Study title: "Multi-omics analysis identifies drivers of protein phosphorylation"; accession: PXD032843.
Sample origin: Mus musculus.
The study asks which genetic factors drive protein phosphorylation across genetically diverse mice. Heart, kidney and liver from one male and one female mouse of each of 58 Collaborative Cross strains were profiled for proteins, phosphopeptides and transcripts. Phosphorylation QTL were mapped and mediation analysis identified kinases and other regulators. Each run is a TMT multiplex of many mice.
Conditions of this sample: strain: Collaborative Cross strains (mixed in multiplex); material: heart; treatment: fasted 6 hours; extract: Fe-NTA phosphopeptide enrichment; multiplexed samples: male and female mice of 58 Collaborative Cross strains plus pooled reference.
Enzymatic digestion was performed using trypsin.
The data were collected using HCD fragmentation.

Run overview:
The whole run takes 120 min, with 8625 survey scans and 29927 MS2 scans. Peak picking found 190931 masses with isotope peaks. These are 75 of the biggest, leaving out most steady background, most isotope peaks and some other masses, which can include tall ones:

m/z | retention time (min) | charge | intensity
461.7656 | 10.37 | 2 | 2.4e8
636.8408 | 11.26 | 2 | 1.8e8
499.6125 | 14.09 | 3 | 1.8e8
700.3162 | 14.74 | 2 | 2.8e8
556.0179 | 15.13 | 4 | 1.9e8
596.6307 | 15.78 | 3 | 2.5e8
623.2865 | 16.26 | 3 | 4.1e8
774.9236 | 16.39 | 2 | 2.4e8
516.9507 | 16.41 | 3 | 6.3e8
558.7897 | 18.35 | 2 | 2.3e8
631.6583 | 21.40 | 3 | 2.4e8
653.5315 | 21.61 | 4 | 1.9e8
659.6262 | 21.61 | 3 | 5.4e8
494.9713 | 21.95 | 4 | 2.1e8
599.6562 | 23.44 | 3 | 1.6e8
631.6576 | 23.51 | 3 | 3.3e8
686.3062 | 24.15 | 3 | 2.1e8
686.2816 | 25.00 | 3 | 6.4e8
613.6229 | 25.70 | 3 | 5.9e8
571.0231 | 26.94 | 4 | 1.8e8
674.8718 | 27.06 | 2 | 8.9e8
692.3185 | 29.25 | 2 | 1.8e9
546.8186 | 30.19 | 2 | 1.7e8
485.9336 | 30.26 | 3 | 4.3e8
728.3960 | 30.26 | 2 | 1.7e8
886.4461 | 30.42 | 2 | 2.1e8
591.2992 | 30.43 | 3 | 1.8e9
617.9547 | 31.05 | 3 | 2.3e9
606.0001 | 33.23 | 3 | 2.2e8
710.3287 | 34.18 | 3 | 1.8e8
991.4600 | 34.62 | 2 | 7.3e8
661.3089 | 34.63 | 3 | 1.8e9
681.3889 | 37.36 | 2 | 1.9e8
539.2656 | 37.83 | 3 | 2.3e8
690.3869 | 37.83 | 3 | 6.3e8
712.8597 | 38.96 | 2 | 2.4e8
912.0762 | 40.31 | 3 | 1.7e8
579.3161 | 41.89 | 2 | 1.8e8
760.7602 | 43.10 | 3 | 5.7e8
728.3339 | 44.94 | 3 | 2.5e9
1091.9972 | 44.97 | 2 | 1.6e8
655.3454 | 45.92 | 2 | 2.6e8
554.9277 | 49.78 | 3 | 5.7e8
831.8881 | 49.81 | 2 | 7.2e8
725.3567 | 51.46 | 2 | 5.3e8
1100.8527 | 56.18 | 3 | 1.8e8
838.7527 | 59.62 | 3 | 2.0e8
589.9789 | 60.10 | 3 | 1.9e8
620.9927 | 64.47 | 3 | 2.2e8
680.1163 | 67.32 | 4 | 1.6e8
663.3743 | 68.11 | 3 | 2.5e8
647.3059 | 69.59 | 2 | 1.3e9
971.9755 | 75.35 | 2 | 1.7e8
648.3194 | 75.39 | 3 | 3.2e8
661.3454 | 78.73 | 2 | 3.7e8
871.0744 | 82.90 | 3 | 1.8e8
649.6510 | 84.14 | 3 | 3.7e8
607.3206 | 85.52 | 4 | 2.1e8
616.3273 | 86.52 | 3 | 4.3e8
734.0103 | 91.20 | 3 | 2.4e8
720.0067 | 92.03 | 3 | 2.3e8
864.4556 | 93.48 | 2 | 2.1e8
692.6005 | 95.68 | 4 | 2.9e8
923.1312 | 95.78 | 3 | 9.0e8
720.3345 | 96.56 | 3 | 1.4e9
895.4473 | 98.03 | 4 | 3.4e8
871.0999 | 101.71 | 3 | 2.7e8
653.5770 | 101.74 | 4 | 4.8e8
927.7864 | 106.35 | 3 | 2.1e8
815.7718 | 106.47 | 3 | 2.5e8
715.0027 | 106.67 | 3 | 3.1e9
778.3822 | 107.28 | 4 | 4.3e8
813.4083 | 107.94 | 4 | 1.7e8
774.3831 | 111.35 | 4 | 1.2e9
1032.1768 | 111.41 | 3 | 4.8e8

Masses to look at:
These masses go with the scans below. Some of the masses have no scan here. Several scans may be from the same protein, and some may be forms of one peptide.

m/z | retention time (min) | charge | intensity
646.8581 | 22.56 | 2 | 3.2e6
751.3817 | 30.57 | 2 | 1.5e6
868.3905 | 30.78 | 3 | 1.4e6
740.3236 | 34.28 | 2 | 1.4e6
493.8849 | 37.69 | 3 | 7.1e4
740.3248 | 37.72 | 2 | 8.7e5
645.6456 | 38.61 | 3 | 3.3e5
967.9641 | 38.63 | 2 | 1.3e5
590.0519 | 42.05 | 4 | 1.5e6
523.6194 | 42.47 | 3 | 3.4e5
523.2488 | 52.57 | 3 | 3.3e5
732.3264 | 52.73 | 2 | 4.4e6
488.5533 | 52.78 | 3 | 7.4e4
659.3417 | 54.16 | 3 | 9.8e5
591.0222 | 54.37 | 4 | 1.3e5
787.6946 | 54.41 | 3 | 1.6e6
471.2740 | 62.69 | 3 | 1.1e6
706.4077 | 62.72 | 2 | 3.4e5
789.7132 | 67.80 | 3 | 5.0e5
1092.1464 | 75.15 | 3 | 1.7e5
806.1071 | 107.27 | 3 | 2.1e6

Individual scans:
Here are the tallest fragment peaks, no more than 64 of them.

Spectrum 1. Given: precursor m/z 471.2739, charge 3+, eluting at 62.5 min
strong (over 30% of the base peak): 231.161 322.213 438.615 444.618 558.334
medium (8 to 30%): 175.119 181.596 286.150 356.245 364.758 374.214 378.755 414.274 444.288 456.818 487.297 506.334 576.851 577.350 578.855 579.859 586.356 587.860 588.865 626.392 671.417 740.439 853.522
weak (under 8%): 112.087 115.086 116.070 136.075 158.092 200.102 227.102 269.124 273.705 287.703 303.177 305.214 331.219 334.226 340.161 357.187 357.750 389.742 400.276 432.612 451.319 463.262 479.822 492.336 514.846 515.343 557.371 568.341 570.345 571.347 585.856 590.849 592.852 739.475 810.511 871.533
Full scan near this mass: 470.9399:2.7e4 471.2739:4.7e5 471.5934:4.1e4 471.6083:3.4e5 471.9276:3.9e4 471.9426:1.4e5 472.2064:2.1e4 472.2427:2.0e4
Ions assigned: 175.119 = y1 | 303.177 = y2 | 374.214 = y3 | 487.297 = y4 | 558.334 = y5 | 671.417 = y6 | 231.161 = b1²⁺ | 287.703 = b2²⁺ | 463.262 = b5²⁺ | 158.092 = y1-NH3 | 286.150 = y2-NH3 | 357.187 = y3-NH3 | 740.439 = y7-H3PO4 | 853.522 = y8-H3PO4 | 557.371 = b2-NH3 | 322.213 = b3-H3PO4²⁺ | 378.755 = b4-H3PO4²⁺ | 414.274 = b5-H3PO4²⁺ | 506.334 = b7-H3PO4²⁺ | 438.615 = precursor-H3PO4³⁺ | 200.102 = internal AQ | 112.087 = imm(R-NH3) | 305.214 = cleaved tag
Peptide: [TMTpro]-RLS[Phospho]LALAQR (secure, 99%)
Protein: Isoform 2 of Urea transporter 1 (Slc14a1, Q8VHL0-2)

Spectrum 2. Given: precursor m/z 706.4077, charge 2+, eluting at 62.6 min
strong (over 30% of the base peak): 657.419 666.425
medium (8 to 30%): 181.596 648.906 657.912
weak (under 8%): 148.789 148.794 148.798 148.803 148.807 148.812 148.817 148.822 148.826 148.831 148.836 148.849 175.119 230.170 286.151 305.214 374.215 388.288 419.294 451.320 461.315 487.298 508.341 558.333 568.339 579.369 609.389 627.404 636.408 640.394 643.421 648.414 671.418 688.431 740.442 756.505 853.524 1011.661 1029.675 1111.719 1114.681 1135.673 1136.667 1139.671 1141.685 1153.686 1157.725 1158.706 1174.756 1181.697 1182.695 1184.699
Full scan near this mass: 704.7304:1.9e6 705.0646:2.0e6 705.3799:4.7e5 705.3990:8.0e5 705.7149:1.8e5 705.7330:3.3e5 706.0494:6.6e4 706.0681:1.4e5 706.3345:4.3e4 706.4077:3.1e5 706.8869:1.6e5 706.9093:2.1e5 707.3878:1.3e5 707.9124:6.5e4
The same neutral mass as scan 1, at another charge and at about the same time. The peaks in common include scan 1's y1, y3, y4, y5 and y6.
Ions assigned: 175.119 = y1 | 374.215 = y3 | 487.298 = y4 | 558.333 = y5 | 671.418 = y6 | 461.315 = b1 | 286.151 = y2-NH3 | 740.442 = y7-H3PO4 | 853.524 = y8-H3PO4 | 643.421 = b3-H3PO4 | 756.505 = b4-H3PO4 | 1011.661 = b7-H3PO4 | 657.419 = precursor-H3PO4²⁺ | 305.214 = cleaved tag
Peptide: [TMTpro]-RLS[Phospho]LALAQR (secure, 99%)
Protein: Isoform 2 of Urea transporter 1 (Slc14a1, Q8VHL0-2)

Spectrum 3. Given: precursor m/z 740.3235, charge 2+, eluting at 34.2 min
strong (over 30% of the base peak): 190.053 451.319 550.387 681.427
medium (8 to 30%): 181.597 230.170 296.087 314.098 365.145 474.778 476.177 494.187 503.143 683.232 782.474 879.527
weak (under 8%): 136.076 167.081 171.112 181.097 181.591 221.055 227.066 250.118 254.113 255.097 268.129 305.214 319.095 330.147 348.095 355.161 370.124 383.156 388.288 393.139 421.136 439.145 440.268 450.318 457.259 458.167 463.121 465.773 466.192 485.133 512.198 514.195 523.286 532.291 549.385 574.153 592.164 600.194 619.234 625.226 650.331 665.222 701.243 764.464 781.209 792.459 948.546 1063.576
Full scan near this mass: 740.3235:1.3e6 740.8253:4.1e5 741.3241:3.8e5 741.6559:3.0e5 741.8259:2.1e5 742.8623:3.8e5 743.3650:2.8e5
Ions assigned: 451.319 = y1 | 550.387 = y2 | 681.427 = y3 | 782.474 = y4 | 879.527 = y5 | 440.268 = y5²⁺ | 190.053 = b1 | 319.095 = b2 | 764.464 = y4-H2O | 948.546 = y6-H3PO4 | 474.778 = y6-H3PO4²⁺ | 1063.576 = y7-H3PO4 | 532.291 = y7-H3PO4²⁺ | 255.097 = b2-CH4SO | 370.124 = b3-CH4SO | 503.143 = b4-H3PO4 | 600.194 = b5-H3PO4 | 701.243 = b6-H3PO4 | 781.209 = b6-H2O | 330.147 = internal PTM | 305.214 = cleaved tag
Peptide: [Acetyl]-M[Oxidation]EDS[Phospho]PTMVK[TMTpro] (secure, 99%)
Protein: Isoform 2 of Urea transporter 1 (Slc14a1, Q8VHL0-2) (or a close relative)

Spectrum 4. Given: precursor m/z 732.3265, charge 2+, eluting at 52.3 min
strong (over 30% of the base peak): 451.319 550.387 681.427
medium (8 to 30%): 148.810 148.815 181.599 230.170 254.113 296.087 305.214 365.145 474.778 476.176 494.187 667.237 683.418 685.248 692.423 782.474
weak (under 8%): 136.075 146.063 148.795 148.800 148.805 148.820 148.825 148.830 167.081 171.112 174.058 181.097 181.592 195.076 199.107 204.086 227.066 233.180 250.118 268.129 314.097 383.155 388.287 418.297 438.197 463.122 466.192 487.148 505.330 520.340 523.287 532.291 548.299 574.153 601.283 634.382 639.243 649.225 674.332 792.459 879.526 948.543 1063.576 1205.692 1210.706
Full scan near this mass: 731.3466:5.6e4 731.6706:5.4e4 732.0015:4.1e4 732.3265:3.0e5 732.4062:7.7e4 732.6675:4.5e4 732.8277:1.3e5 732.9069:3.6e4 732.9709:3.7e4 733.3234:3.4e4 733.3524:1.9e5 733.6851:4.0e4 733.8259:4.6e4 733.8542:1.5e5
Compared with scan 3, this peptide measures about 15.99 Da lighter. The peaks in common include scan 3's y1, y2, y3, y4 and y5. Moved by the same mass: that scan's b1 to 174.058.
Ions assigned: 451.319 = y1 | 550.387 = y2 | 681.427 = y3 | 782.474 = y4 | 879.526 = y5 | 174.058 = b1 | 948.543 = y6-H3PO4 | 474.778 = y6-H3PO4²⁺ | 1063.576 = y7-H3PO4 | 532.291 = y7-H3PO4²⁺ | 487.148 = b4-H3PO4 | 685.248 = b6-H3PO4 | 146.063 = a1 | 171.112 = internal PT-CO | 181.097 = internal PT-H2O | 199.107 = internal PT | 305.214 = cleaved tag
Peptide: [Acetyl]-MEDS[Phospho]PTMVK[TMTpro] (secure, 99%)
Protein: Isoform 2 of Urea transporter 1 (Slc14a1, Q8VHL0-2) (or a close relative)

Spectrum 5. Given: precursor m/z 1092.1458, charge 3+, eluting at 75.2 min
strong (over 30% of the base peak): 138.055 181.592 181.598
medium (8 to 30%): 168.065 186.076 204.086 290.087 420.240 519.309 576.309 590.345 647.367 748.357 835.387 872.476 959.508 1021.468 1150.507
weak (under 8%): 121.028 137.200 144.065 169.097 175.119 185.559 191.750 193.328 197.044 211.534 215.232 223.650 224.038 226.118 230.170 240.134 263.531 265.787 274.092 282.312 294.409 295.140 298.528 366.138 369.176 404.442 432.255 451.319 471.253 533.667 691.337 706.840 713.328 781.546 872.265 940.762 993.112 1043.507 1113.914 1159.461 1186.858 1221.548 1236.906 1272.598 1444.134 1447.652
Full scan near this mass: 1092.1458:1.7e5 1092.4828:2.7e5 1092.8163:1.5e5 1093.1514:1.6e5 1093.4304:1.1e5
Ions assigned: 175.119 = y1 | 432.255 = y4 | 576.309 = y6 | 691.337 = y7 | 748.357 = y8 | 835.387 = y9 | 1021.468 = y10 | 1150.507 = y11 | 1221.548 = y12 | 420.240 = b1 | 519.309 = b2 | 590.345 = b3 | 647.367 = b4 | 872.476 = b6 | 959.508 = b7 | 1272.598 = b10-H3PO4 | 226.118 = internal AGP | 240.134 = internal PAA | 369.176 = internal PAAE
Peptide: [TMTpro]-DVAGPQSES[Phospho]DLEESGPAAEWSGDGSGSLR (favoured, 65%); or [TMTpro]-DVAGPQSESDLEES[Phospho]GPAAEWSGDGSGSLR (outside chance, 20%); or [TMTpro]-DVAGPQS[Phospho]ESDLEESGPAAEWSGDGSGSLR (outside chance, 10%)
The site of the modification is ambiguous.
Protein: Kinesin light chain (Klc2, Q91YS4)

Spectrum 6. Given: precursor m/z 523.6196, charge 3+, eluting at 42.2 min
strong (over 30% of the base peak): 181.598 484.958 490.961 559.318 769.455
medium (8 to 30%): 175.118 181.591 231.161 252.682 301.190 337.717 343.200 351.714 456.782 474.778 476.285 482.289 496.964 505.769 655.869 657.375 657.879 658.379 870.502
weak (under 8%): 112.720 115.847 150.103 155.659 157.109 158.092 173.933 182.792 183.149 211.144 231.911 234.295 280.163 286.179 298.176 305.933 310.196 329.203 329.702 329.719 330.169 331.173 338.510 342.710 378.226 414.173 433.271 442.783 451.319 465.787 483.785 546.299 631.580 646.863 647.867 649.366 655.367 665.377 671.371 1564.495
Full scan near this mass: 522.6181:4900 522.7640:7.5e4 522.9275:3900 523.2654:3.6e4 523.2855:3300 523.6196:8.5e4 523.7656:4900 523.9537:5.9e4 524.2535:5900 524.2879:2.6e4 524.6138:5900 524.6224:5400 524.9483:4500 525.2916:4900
Ions assigned: 175.118 = y1 | 559.318 = y5 | 280.163 = y5²⁺ | 769.455 = y7 | 870.502 = y8 | 231.161 = b1²⁺ | 505.769 = b6²⁺ | 157.109 = y1-H2O | 158.092 = y1-NH3 | 331.173 = y3-H2O | 301.190 = b3-H3PO4²⁺ | 351.714 = b4-H3PO4²⁺ | 456.782 = b6-H3PO4²⁺ | 490.961 = precursor-H3PO4³⁺ | 298.176 = internal PLS
Peptide: [TMTpro]-RAS[Phospho]TPLPLSSR (probable, 95%); or [TMTpro]-RAST[Phospho]PLPLSSR (outside chance, 5%)
The site of the modification is ambiguous.
Protein: GTP-binding protein REM 1 (Rem1, O35929)

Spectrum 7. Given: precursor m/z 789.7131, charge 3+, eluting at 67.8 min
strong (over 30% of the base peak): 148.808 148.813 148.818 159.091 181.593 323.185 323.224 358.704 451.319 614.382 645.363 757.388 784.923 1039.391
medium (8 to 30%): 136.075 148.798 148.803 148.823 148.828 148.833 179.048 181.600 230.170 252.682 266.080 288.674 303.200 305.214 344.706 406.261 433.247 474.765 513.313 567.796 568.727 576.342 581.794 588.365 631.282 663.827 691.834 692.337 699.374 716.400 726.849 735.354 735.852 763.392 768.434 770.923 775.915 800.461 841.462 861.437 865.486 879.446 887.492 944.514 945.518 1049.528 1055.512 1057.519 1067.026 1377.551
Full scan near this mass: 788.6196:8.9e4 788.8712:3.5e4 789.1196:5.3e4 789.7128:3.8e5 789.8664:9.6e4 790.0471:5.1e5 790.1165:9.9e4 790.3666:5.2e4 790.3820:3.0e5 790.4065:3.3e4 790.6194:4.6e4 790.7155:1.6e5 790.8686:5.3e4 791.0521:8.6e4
Ions assigned: 451.319 = y1 | 614.382 = y2 | 800.461 = y3 | 887.492 = y4 | 944.514 = y5 | 576.342 = b2 | 288.674 = b2²⁺ | 645.363 = b3-H3PO4 | 323.185 = b3-H3PO4²⁺ | 716.400 = b4-H3PO4 | 358.704 = b4-H3PO4²⁺ | 581.794 = b8-H3PO4²⁺ | 691.834 = b10-H3PO4²⁺ | 735.354 = b11-H3PO4²⁺ | 136.075 = imm(Y) | 159.091 = imm(W) | 305.214 = cleaved tag | 692.337 = b10-H3PO4²⁺+i | 735.852 = b11-H3PO4²⁺+i | 945.518 = y5+i
Peptide: [TMTpro]-RDS[Phospho]APYGEYGSWYK[TMTpro] (secure, 99%)
Protein: Kinesin light chain (Klc2, Q91YS4)

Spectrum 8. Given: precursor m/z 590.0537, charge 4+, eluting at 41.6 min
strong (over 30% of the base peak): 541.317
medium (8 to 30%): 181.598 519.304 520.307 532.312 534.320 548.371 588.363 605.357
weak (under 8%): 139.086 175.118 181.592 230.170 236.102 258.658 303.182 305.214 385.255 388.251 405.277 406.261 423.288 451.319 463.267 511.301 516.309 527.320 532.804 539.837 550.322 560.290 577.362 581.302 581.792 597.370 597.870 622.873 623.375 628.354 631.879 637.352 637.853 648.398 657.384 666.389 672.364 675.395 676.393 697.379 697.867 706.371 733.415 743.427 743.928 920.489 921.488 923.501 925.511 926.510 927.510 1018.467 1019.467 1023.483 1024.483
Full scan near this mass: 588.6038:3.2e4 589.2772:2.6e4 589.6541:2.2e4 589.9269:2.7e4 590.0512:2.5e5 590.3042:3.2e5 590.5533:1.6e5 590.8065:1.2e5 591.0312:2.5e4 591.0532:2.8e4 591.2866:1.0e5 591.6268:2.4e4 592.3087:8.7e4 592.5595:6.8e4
Ions assigned: 451.319 = y1 | 548.371 = y2 | 637.352 = y8²⁺ | 406.261 = b1 | 534.320 = b2 | 605.357 = b3 | 676.393 = b4 | 733.415 = b5 | 539.837 = y7-H3PO4²⁺ | 588.363 = y8-H3PO4²⁺ | 631.879 = y9-H3PO4²⁺ | 516.309 = b2-H2O | 577.362 = a3 | 648.398 = a4 | 305.214 = cleaved tag
Peptide: [TMTpro]-TQAAGPS[Phospho]SPPRPPT[Phospho]PK[TMTpro] (uncertain, 60%); or [TMTpro]-TQAAGPSS[Phospho]PPRPPT[Phospho]PK[TMTpro] (outside chance, 35%)
The site of the modification is ambiguous.
Protein: DNA repair protein XRCC1 (Xrcc1, Q60596)

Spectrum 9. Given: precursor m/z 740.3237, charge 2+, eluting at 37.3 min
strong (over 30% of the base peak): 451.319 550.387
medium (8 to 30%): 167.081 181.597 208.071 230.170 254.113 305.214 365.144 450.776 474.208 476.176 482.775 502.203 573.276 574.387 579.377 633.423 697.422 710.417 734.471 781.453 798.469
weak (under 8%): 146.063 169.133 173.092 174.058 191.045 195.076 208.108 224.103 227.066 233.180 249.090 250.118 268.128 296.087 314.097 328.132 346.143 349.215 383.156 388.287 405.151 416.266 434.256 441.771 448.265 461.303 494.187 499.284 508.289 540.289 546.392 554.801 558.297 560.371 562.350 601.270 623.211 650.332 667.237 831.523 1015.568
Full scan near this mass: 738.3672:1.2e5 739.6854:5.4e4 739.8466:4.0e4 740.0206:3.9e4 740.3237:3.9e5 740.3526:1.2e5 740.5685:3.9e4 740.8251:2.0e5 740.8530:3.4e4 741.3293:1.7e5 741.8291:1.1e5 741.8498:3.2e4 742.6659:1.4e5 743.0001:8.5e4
Against scan 4, this peptide measures about 15.99 Da heavier. Shared peaks include scan 4's b1, y1 and y2. Moved by the same mass: that scan's y3 to 697.422, y4 to 798.469.
Ions assigned: 451.319 = y1 | 550.387 = y2 | 697.422 = y3 | 798.469 = y4 | 448.265 = y5²⁺ | 174.058 = b1 | 633.423 = y3-CH4SO | 734.471 = y4-CH4SO | 831.523 = y5-CH4SO | 416.266 = y5-CH4SO²⁺ | 482.775 = y6-H3PO4²⁺ | 540.289 = y7-H3PO4²⁺ | 146.063 = a1 | 328.132 = internal PTM[Oxidation]-H2O | 346.143 = internal PTM[Oxidation] | 305.214 = cleaved tag
Peptide: [Acetyl]-MEDS[Phospho]PTM[Oxidation]VK[TMTpro] (secure, 99%)
Protein: Isoform 2 of Urea transporter 1 (Slc14a1, Q8VHL0-2) (or a close relative)

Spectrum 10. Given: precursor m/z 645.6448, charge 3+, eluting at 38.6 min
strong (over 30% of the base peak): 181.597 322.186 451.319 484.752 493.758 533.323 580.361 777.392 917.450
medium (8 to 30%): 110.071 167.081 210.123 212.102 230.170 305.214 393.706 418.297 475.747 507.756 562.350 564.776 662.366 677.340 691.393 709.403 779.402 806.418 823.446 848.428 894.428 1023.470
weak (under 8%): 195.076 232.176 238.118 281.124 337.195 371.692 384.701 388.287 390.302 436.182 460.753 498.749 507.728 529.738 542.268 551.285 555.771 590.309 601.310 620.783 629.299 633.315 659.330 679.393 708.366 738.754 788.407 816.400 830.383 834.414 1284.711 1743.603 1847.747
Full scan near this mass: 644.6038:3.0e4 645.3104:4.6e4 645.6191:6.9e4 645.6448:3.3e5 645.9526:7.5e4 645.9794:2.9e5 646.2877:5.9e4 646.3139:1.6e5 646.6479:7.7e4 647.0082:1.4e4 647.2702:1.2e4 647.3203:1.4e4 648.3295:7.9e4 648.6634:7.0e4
Ions assigned: 451.319 = y1 | 580.361 = y2 | 709.403 = y3 | 823.446 = y4 | 460.753 = y5²⁺ | 418.297 = b1 | 533.323 = b2 | 662.366 = b3 | 777.392 = b4 | 848.428 = b5 | 562.350 = y2-H2O | 691.393 = y3-H2O | 806.418 = y4-NH3 | 917.450 = b6-H3PO4 | 390.302 = a1 | 305.214 = cleaved tag
Peptide: [TMTpro]-LDEDAS[Phospho]PNEEK[TMTpro] (secure, 99%)
Protein: Kinesin light chain (Klc2, Q91YS4)

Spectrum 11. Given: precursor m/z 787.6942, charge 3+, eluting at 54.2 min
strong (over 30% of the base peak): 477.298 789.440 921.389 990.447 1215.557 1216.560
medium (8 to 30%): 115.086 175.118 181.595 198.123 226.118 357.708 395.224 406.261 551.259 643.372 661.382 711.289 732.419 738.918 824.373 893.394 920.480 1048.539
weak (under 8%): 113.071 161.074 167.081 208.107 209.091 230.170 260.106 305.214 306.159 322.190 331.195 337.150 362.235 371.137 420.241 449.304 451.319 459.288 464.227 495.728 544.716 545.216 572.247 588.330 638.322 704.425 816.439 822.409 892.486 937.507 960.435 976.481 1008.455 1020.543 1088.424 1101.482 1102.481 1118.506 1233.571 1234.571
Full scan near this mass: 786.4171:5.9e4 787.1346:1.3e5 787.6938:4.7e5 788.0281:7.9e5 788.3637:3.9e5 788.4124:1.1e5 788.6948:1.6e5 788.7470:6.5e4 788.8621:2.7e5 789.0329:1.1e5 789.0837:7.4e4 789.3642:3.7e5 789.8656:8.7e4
Ions assigned: 175.118 = y1 | 306.159 = y2 | 464.227 = y4 | 551.259 = y5 | 711.289 = y6 | 824.373 = y7 | 1088.424 = y9 | 544.716 = y9²⁺ | 406.261 = b1 | 477.298 = b2 | 661.382 = b4 | 732.419 = b5 | 789.440 = b6 | 920.480 = b7 | 1048.539 = b8 | 893.394 = y8-H3PO4 | 990.447 = y9-H3PO4 | 495.728 = y9-H3PO4²⁺ | 1118.506 = y10-H3PO4 | 1215.557 = y11-H3PO4 | 459.288 = b2-H2O | 643.372 = b4-H2O | 449.304 = a2 | 704.425 = a5 | 892.486 = a7 | 1020.543 = a8 | 198.123 = internal QP-CO | 226.118 = internal QP | 260.106 = internal MQ | 572.247 = internal PSAGMQ | 305.214 = cleaved tag | 545.216 = y9²⁺+i | 1216.560 = y11-H3PO4+i
Peptide: [TMTpro]-TAPSAGMQPQPS[Phospho]LC[Carbamidomethyl]SSAMR (secure, 99%)
Protein: calcium/calmodulin-dependent protein kinase (Camk2g, A0A2I3BQP6)

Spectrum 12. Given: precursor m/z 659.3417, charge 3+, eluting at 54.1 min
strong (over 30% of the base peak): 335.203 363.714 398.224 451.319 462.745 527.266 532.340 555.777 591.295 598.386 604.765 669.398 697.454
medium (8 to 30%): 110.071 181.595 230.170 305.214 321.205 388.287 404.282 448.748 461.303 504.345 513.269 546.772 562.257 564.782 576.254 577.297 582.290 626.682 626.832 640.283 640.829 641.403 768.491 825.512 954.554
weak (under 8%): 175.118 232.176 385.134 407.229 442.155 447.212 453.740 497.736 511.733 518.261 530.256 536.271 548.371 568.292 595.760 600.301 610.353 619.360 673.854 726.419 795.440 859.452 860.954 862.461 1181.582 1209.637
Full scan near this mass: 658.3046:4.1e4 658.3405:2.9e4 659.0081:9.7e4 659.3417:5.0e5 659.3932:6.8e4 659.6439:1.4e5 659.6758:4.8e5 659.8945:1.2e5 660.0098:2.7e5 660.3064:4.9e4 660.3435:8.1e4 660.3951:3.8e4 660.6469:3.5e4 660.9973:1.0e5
Ions assigned: 451.319 = y1 | 598.386 = y2 | 697.454 = y3 | 768.491 = y4 | 825.512 = y5 | 954.554 = y6 | 404.282 = b1 | 461.303 = b2 | 532.340 = b3 | 669.398 = b4 | 335.203 = b4²⁺ | 726.419 = b5 | 363.714 = b5²⁺ | 447.212 = b6²⁺ | 511.733 = b7²⁺ | 576.254 = b8²⁺ | 604.765 = b9²⁺ | 640.283 = b10²⁺ | 1209.637 = y9-H3PO4 | 673.854 = y10-H3PO4²⁺ | 795.440 = b6-H3PO4 | 398.224 = b6-H3PO4²⁺ | 462.745 = b7-H3PO4²⁺ | 527.266 = b8-H3PO4²⁺ | 555.777 = b9-H3PO4²⁺ | 595.760 = b9-H2O²⁺ | 1181.582 = b10-H3PO4 | 591.295 = b10-H3PO4²⁺ | 640.829 = b11-H3PO4²⁺ | 504.345 = a3 | 641.403 = a4 | 626.682 = precursor-H3PO4³⁺ | 110.071 = imm(H) | 305.214 = cleaved tag
Peptide: [TMTpro]-VGAHGS[Phospho]EEGAVFK[TMTpro] (secure, 99%)
Protein: Cytoskeleton-associated protein 4 (Ckap4, Q8BMK4)

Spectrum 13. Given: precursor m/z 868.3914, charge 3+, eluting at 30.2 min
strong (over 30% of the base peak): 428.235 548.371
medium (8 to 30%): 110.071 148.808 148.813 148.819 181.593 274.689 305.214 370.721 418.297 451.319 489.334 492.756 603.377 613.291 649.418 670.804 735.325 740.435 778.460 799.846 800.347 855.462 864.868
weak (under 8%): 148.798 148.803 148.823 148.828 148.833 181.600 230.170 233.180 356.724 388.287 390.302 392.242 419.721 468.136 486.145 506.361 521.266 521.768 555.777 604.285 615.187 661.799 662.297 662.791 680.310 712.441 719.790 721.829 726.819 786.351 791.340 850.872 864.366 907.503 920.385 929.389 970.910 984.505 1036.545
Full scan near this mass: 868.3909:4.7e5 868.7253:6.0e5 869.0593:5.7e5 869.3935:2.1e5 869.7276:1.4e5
Ions assigned: 451.319 = y1 | 548.371 = y2 | 274.689 = y2²⁺ | 649.418 = y3 | 778.460 = y4 | 907.503 = y5 | 1036.545 = y6 | 418.297 = b1 | 489.334 = b2 | 603.377 = b3 | 740.435 = b4 | 370.721 = b4²⁺ | 855.462 = b5 | 428.235 = b5²⁺ | 984.505 = b6 | 492.756 = b6²⁺ | 521.266 = b7²⁺ | 719.790 = b10²⁺ | 419.721 = b5-NH3²⁺ | 555.777 = b8-H3PO4²⁺ | 613.291 = b9-H3PO4²⁺ | 670.804 = b10-H3PO4²⁺ | 735.325 = b11-H3PO4²⁺ | 799.846 = b12-H3PO4²⁺ | 864.366 = b13-H3PO4²⁺ | 390.302 = a1 | 712.441 = a4 | 110.071 = imm(H) | 305.214 = cleaved tag | 521.768 = b7²⁺+i | 800.347 = b12-H3PO4²⁺+i
Peptide: [TMTpro]-LANHDEGS[Phospho]DDEEEETPK[TMTpro] (secure, 99%)
Protein: Coiled-coil and C2 domain-containing protein 1A (Cc2d1a, Q8K1A6)

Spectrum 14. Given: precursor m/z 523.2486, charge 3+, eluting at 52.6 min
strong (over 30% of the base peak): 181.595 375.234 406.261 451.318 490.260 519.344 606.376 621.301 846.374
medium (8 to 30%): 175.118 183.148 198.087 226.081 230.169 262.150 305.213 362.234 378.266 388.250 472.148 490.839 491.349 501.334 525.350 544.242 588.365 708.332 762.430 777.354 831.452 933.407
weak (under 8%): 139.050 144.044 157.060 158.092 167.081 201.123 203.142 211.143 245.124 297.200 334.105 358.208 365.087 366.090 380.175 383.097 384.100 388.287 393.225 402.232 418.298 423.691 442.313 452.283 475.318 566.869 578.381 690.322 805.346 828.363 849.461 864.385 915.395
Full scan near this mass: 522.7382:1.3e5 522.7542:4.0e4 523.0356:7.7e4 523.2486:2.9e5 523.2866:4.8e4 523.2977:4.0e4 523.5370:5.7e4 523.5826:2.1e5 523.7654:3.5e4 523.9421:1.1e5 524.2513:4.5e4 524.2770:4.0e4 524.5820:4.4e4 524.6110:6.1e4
Ions assigned: 175.118 = y1 | 262.150 = y2 | 375.234 = y3 | 490.260 = y4 | 621.301 = y5 | 708.332 = y6 | 406.261 = b1 | 519.344 = b2 | 606.376 = b3 | 158.092 = y1-NH3 | 245.124 = y2-NH3 | 358.208 = y3-NH3 | 690.322 = y6-H2O | 777.354 = y7-H3PO4 | 864.385 = y8-H3PO4 | 501.334 = b2-H2O | 588.365 = b3-H2O | 762.430 = b5-H3PO4 | 849.461 = b6-H3PO4 | 378.266 = a1 | 491.349 = a2 | 578.381 = a3 | 201.123 = internal LS | 334.105 = internal SMD | 305.213 = cleaved tag
Peptide: [TMTpro]-TLSSS[Phospho]SMDLSR (favoured, 80%); or [TMTpro]-TLSS[Phospho]SSMDLSR (outside chance, 15%)
The site of the modification is ambiguous.
Protein: Kinesin light chain (Klc2, Q91YS4)

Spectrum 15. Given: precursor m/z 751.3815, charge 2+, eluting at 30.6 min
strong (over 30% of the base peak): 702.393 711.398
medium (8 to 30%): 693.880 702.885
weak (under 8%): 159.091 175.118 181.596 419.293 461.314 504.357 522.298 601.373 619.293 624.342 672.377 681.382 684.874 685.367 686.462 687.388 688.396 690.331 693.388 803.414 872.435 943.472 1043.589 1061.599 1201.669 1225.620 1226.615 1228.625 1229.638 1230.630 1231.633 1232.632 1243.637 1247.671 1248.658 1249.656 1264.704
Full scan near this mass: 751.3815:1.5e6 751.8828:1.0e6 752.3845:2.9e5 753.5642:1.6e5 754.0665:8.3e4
Ions assigned: 175.118 = y1 | 619.293 = y5 | 690.331 = y6 | 803.414 = y7 | 461.314 = b1 | 872.435 = y8-H3PO4 | 943.472 = y9-H3PO4 | 601.373 = b3-H3PO4 | 1043.589 = b8-H3PO4 | 522.298 = b8-H3PO4²⁺ | 504.357 = a2 | 702.393 = precursor-H3PO4²⁺ | 159.091 = imm(W)
Peptide: [TMTpro]-RAS[Phospho]LASGNWR (secure, 99%)
Protein: Melanoma-associated antigen D1 (Maged1, Q9QYH6)

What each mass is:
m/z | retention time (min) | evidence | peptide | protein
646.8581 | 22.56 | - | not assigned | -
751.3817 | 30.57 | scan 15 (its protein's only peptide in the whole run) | [TMTpro]-RAS[Phospho]LASGNWR | Maged1 (rests on one peptide)
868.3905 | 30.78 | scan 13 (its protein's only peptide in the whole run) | [TMTpro]-LANHDEGS[Phospho]DDEEEETPK[TMTpro] | Cc2d1a (rests on one peptide)
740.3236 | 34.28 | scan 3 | [Acetyl]-M[Oxidation]EDS[Phospho]PTMVK[TMTpro] | Slc14a1 (or a close relative)
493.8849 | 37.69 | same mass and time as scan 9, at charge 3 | [Acetyl]-MEDS[Phospho]PTM[Oxidation]VK[TMTpro] | Slc14a1 (or a close relative)
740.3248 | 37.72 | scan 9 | [Acetyl]-MEDS[Phospho]PTM[Oxidation]VK[TMTpro] | Slc14a1 (or a close relative)
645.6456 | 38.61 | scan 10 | [TMTpro]-LDEDAS[Phospho]PNEEK[TMTpro] | Klc2
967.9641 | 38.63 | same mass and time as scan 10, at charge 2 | [TMTpro]-LDEDAS[Phospho]PNEEK[TMTpro] | Klc2
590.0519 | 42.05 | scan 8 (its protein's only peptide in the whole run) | [TMTpro]-TQAAGPS[Phospho]SPPRPPT[Phospho]PK[TMTpro] (site uncertain) | Xrcc1 (rests on one peptide)
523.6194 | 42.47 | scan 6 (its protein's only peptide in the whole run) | [TMTpro]-RAS[Phospho]TPLPLSSR (site uncertain) | Rem1 (rests on one peptide)
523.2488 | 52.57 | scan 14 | [TMTpro]-TLSSS[Phospho]SMDLSR (site uncertain) | Klc2
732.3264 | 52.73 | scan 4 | [Acetyl]-MEDS[Phospho]PTMVK[TMTpro] | Slc14a1 (or a close relative)
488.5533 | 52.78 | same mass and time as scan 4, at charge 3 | [Acetyl]-MEDS[Phospho]PTMVK[TMTpro] | Slc14a1 (or a close relative)
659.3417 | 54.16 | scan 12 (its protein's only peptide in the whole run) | [TMTpro]-VGAHGS[Phospho]EEGAVFK[TMTpro] | Ckap4 (rests on one peptide)
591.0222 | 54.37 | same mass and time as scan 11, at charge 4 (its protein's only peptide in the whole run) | [TMTpro]-TAPSAGMQPQPS[Phospho]LC[Carbamidomethyl]SSAMR | Camk2g (rests on one peptide)
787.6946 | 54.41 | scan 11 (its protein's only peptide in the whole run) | [TMTpro]-TAPSAGMQPQPS[Phospho]LC[Carbamidomethyl]SSAMR | Camk2g (rests on one peptide)
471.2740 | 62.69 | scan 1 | [TMTpro]-RLS[Phospho]LALAQR | Slc14a1
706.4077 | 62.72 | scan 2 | [TMTpro]-RLS[Phospho]LALAQR | Slc14a1
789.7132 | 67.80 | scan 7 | [TMTpro]-RDS[Phospho]APYGEYGSWYK[TMTpro] | Klc2
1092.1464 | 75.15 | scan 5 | [TMTpro]-DVAGPQSES[Phospho]DLEESGPAAEWSGDGSGSLR (site uncertain) | Klc2
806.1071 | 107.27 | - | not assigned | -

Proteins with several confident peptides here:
- Scans 1, 2, 3, 4 and 9: 2 peptides of Isoform 2 of Urea transporter 1 (Slc14a1, Q8VHL0-2). These scans cover residues 37-45 and 57-65 of its 440 residues. 1 of the peptides could also come from a close relative.
- Scans 5, 7, 10 and 14: 4 peptides of Kinesin light chain (Klc2, Q91YS4). These scans cover residues 146-156, 426-439, 510-538 and 603-613 of its 619 residues.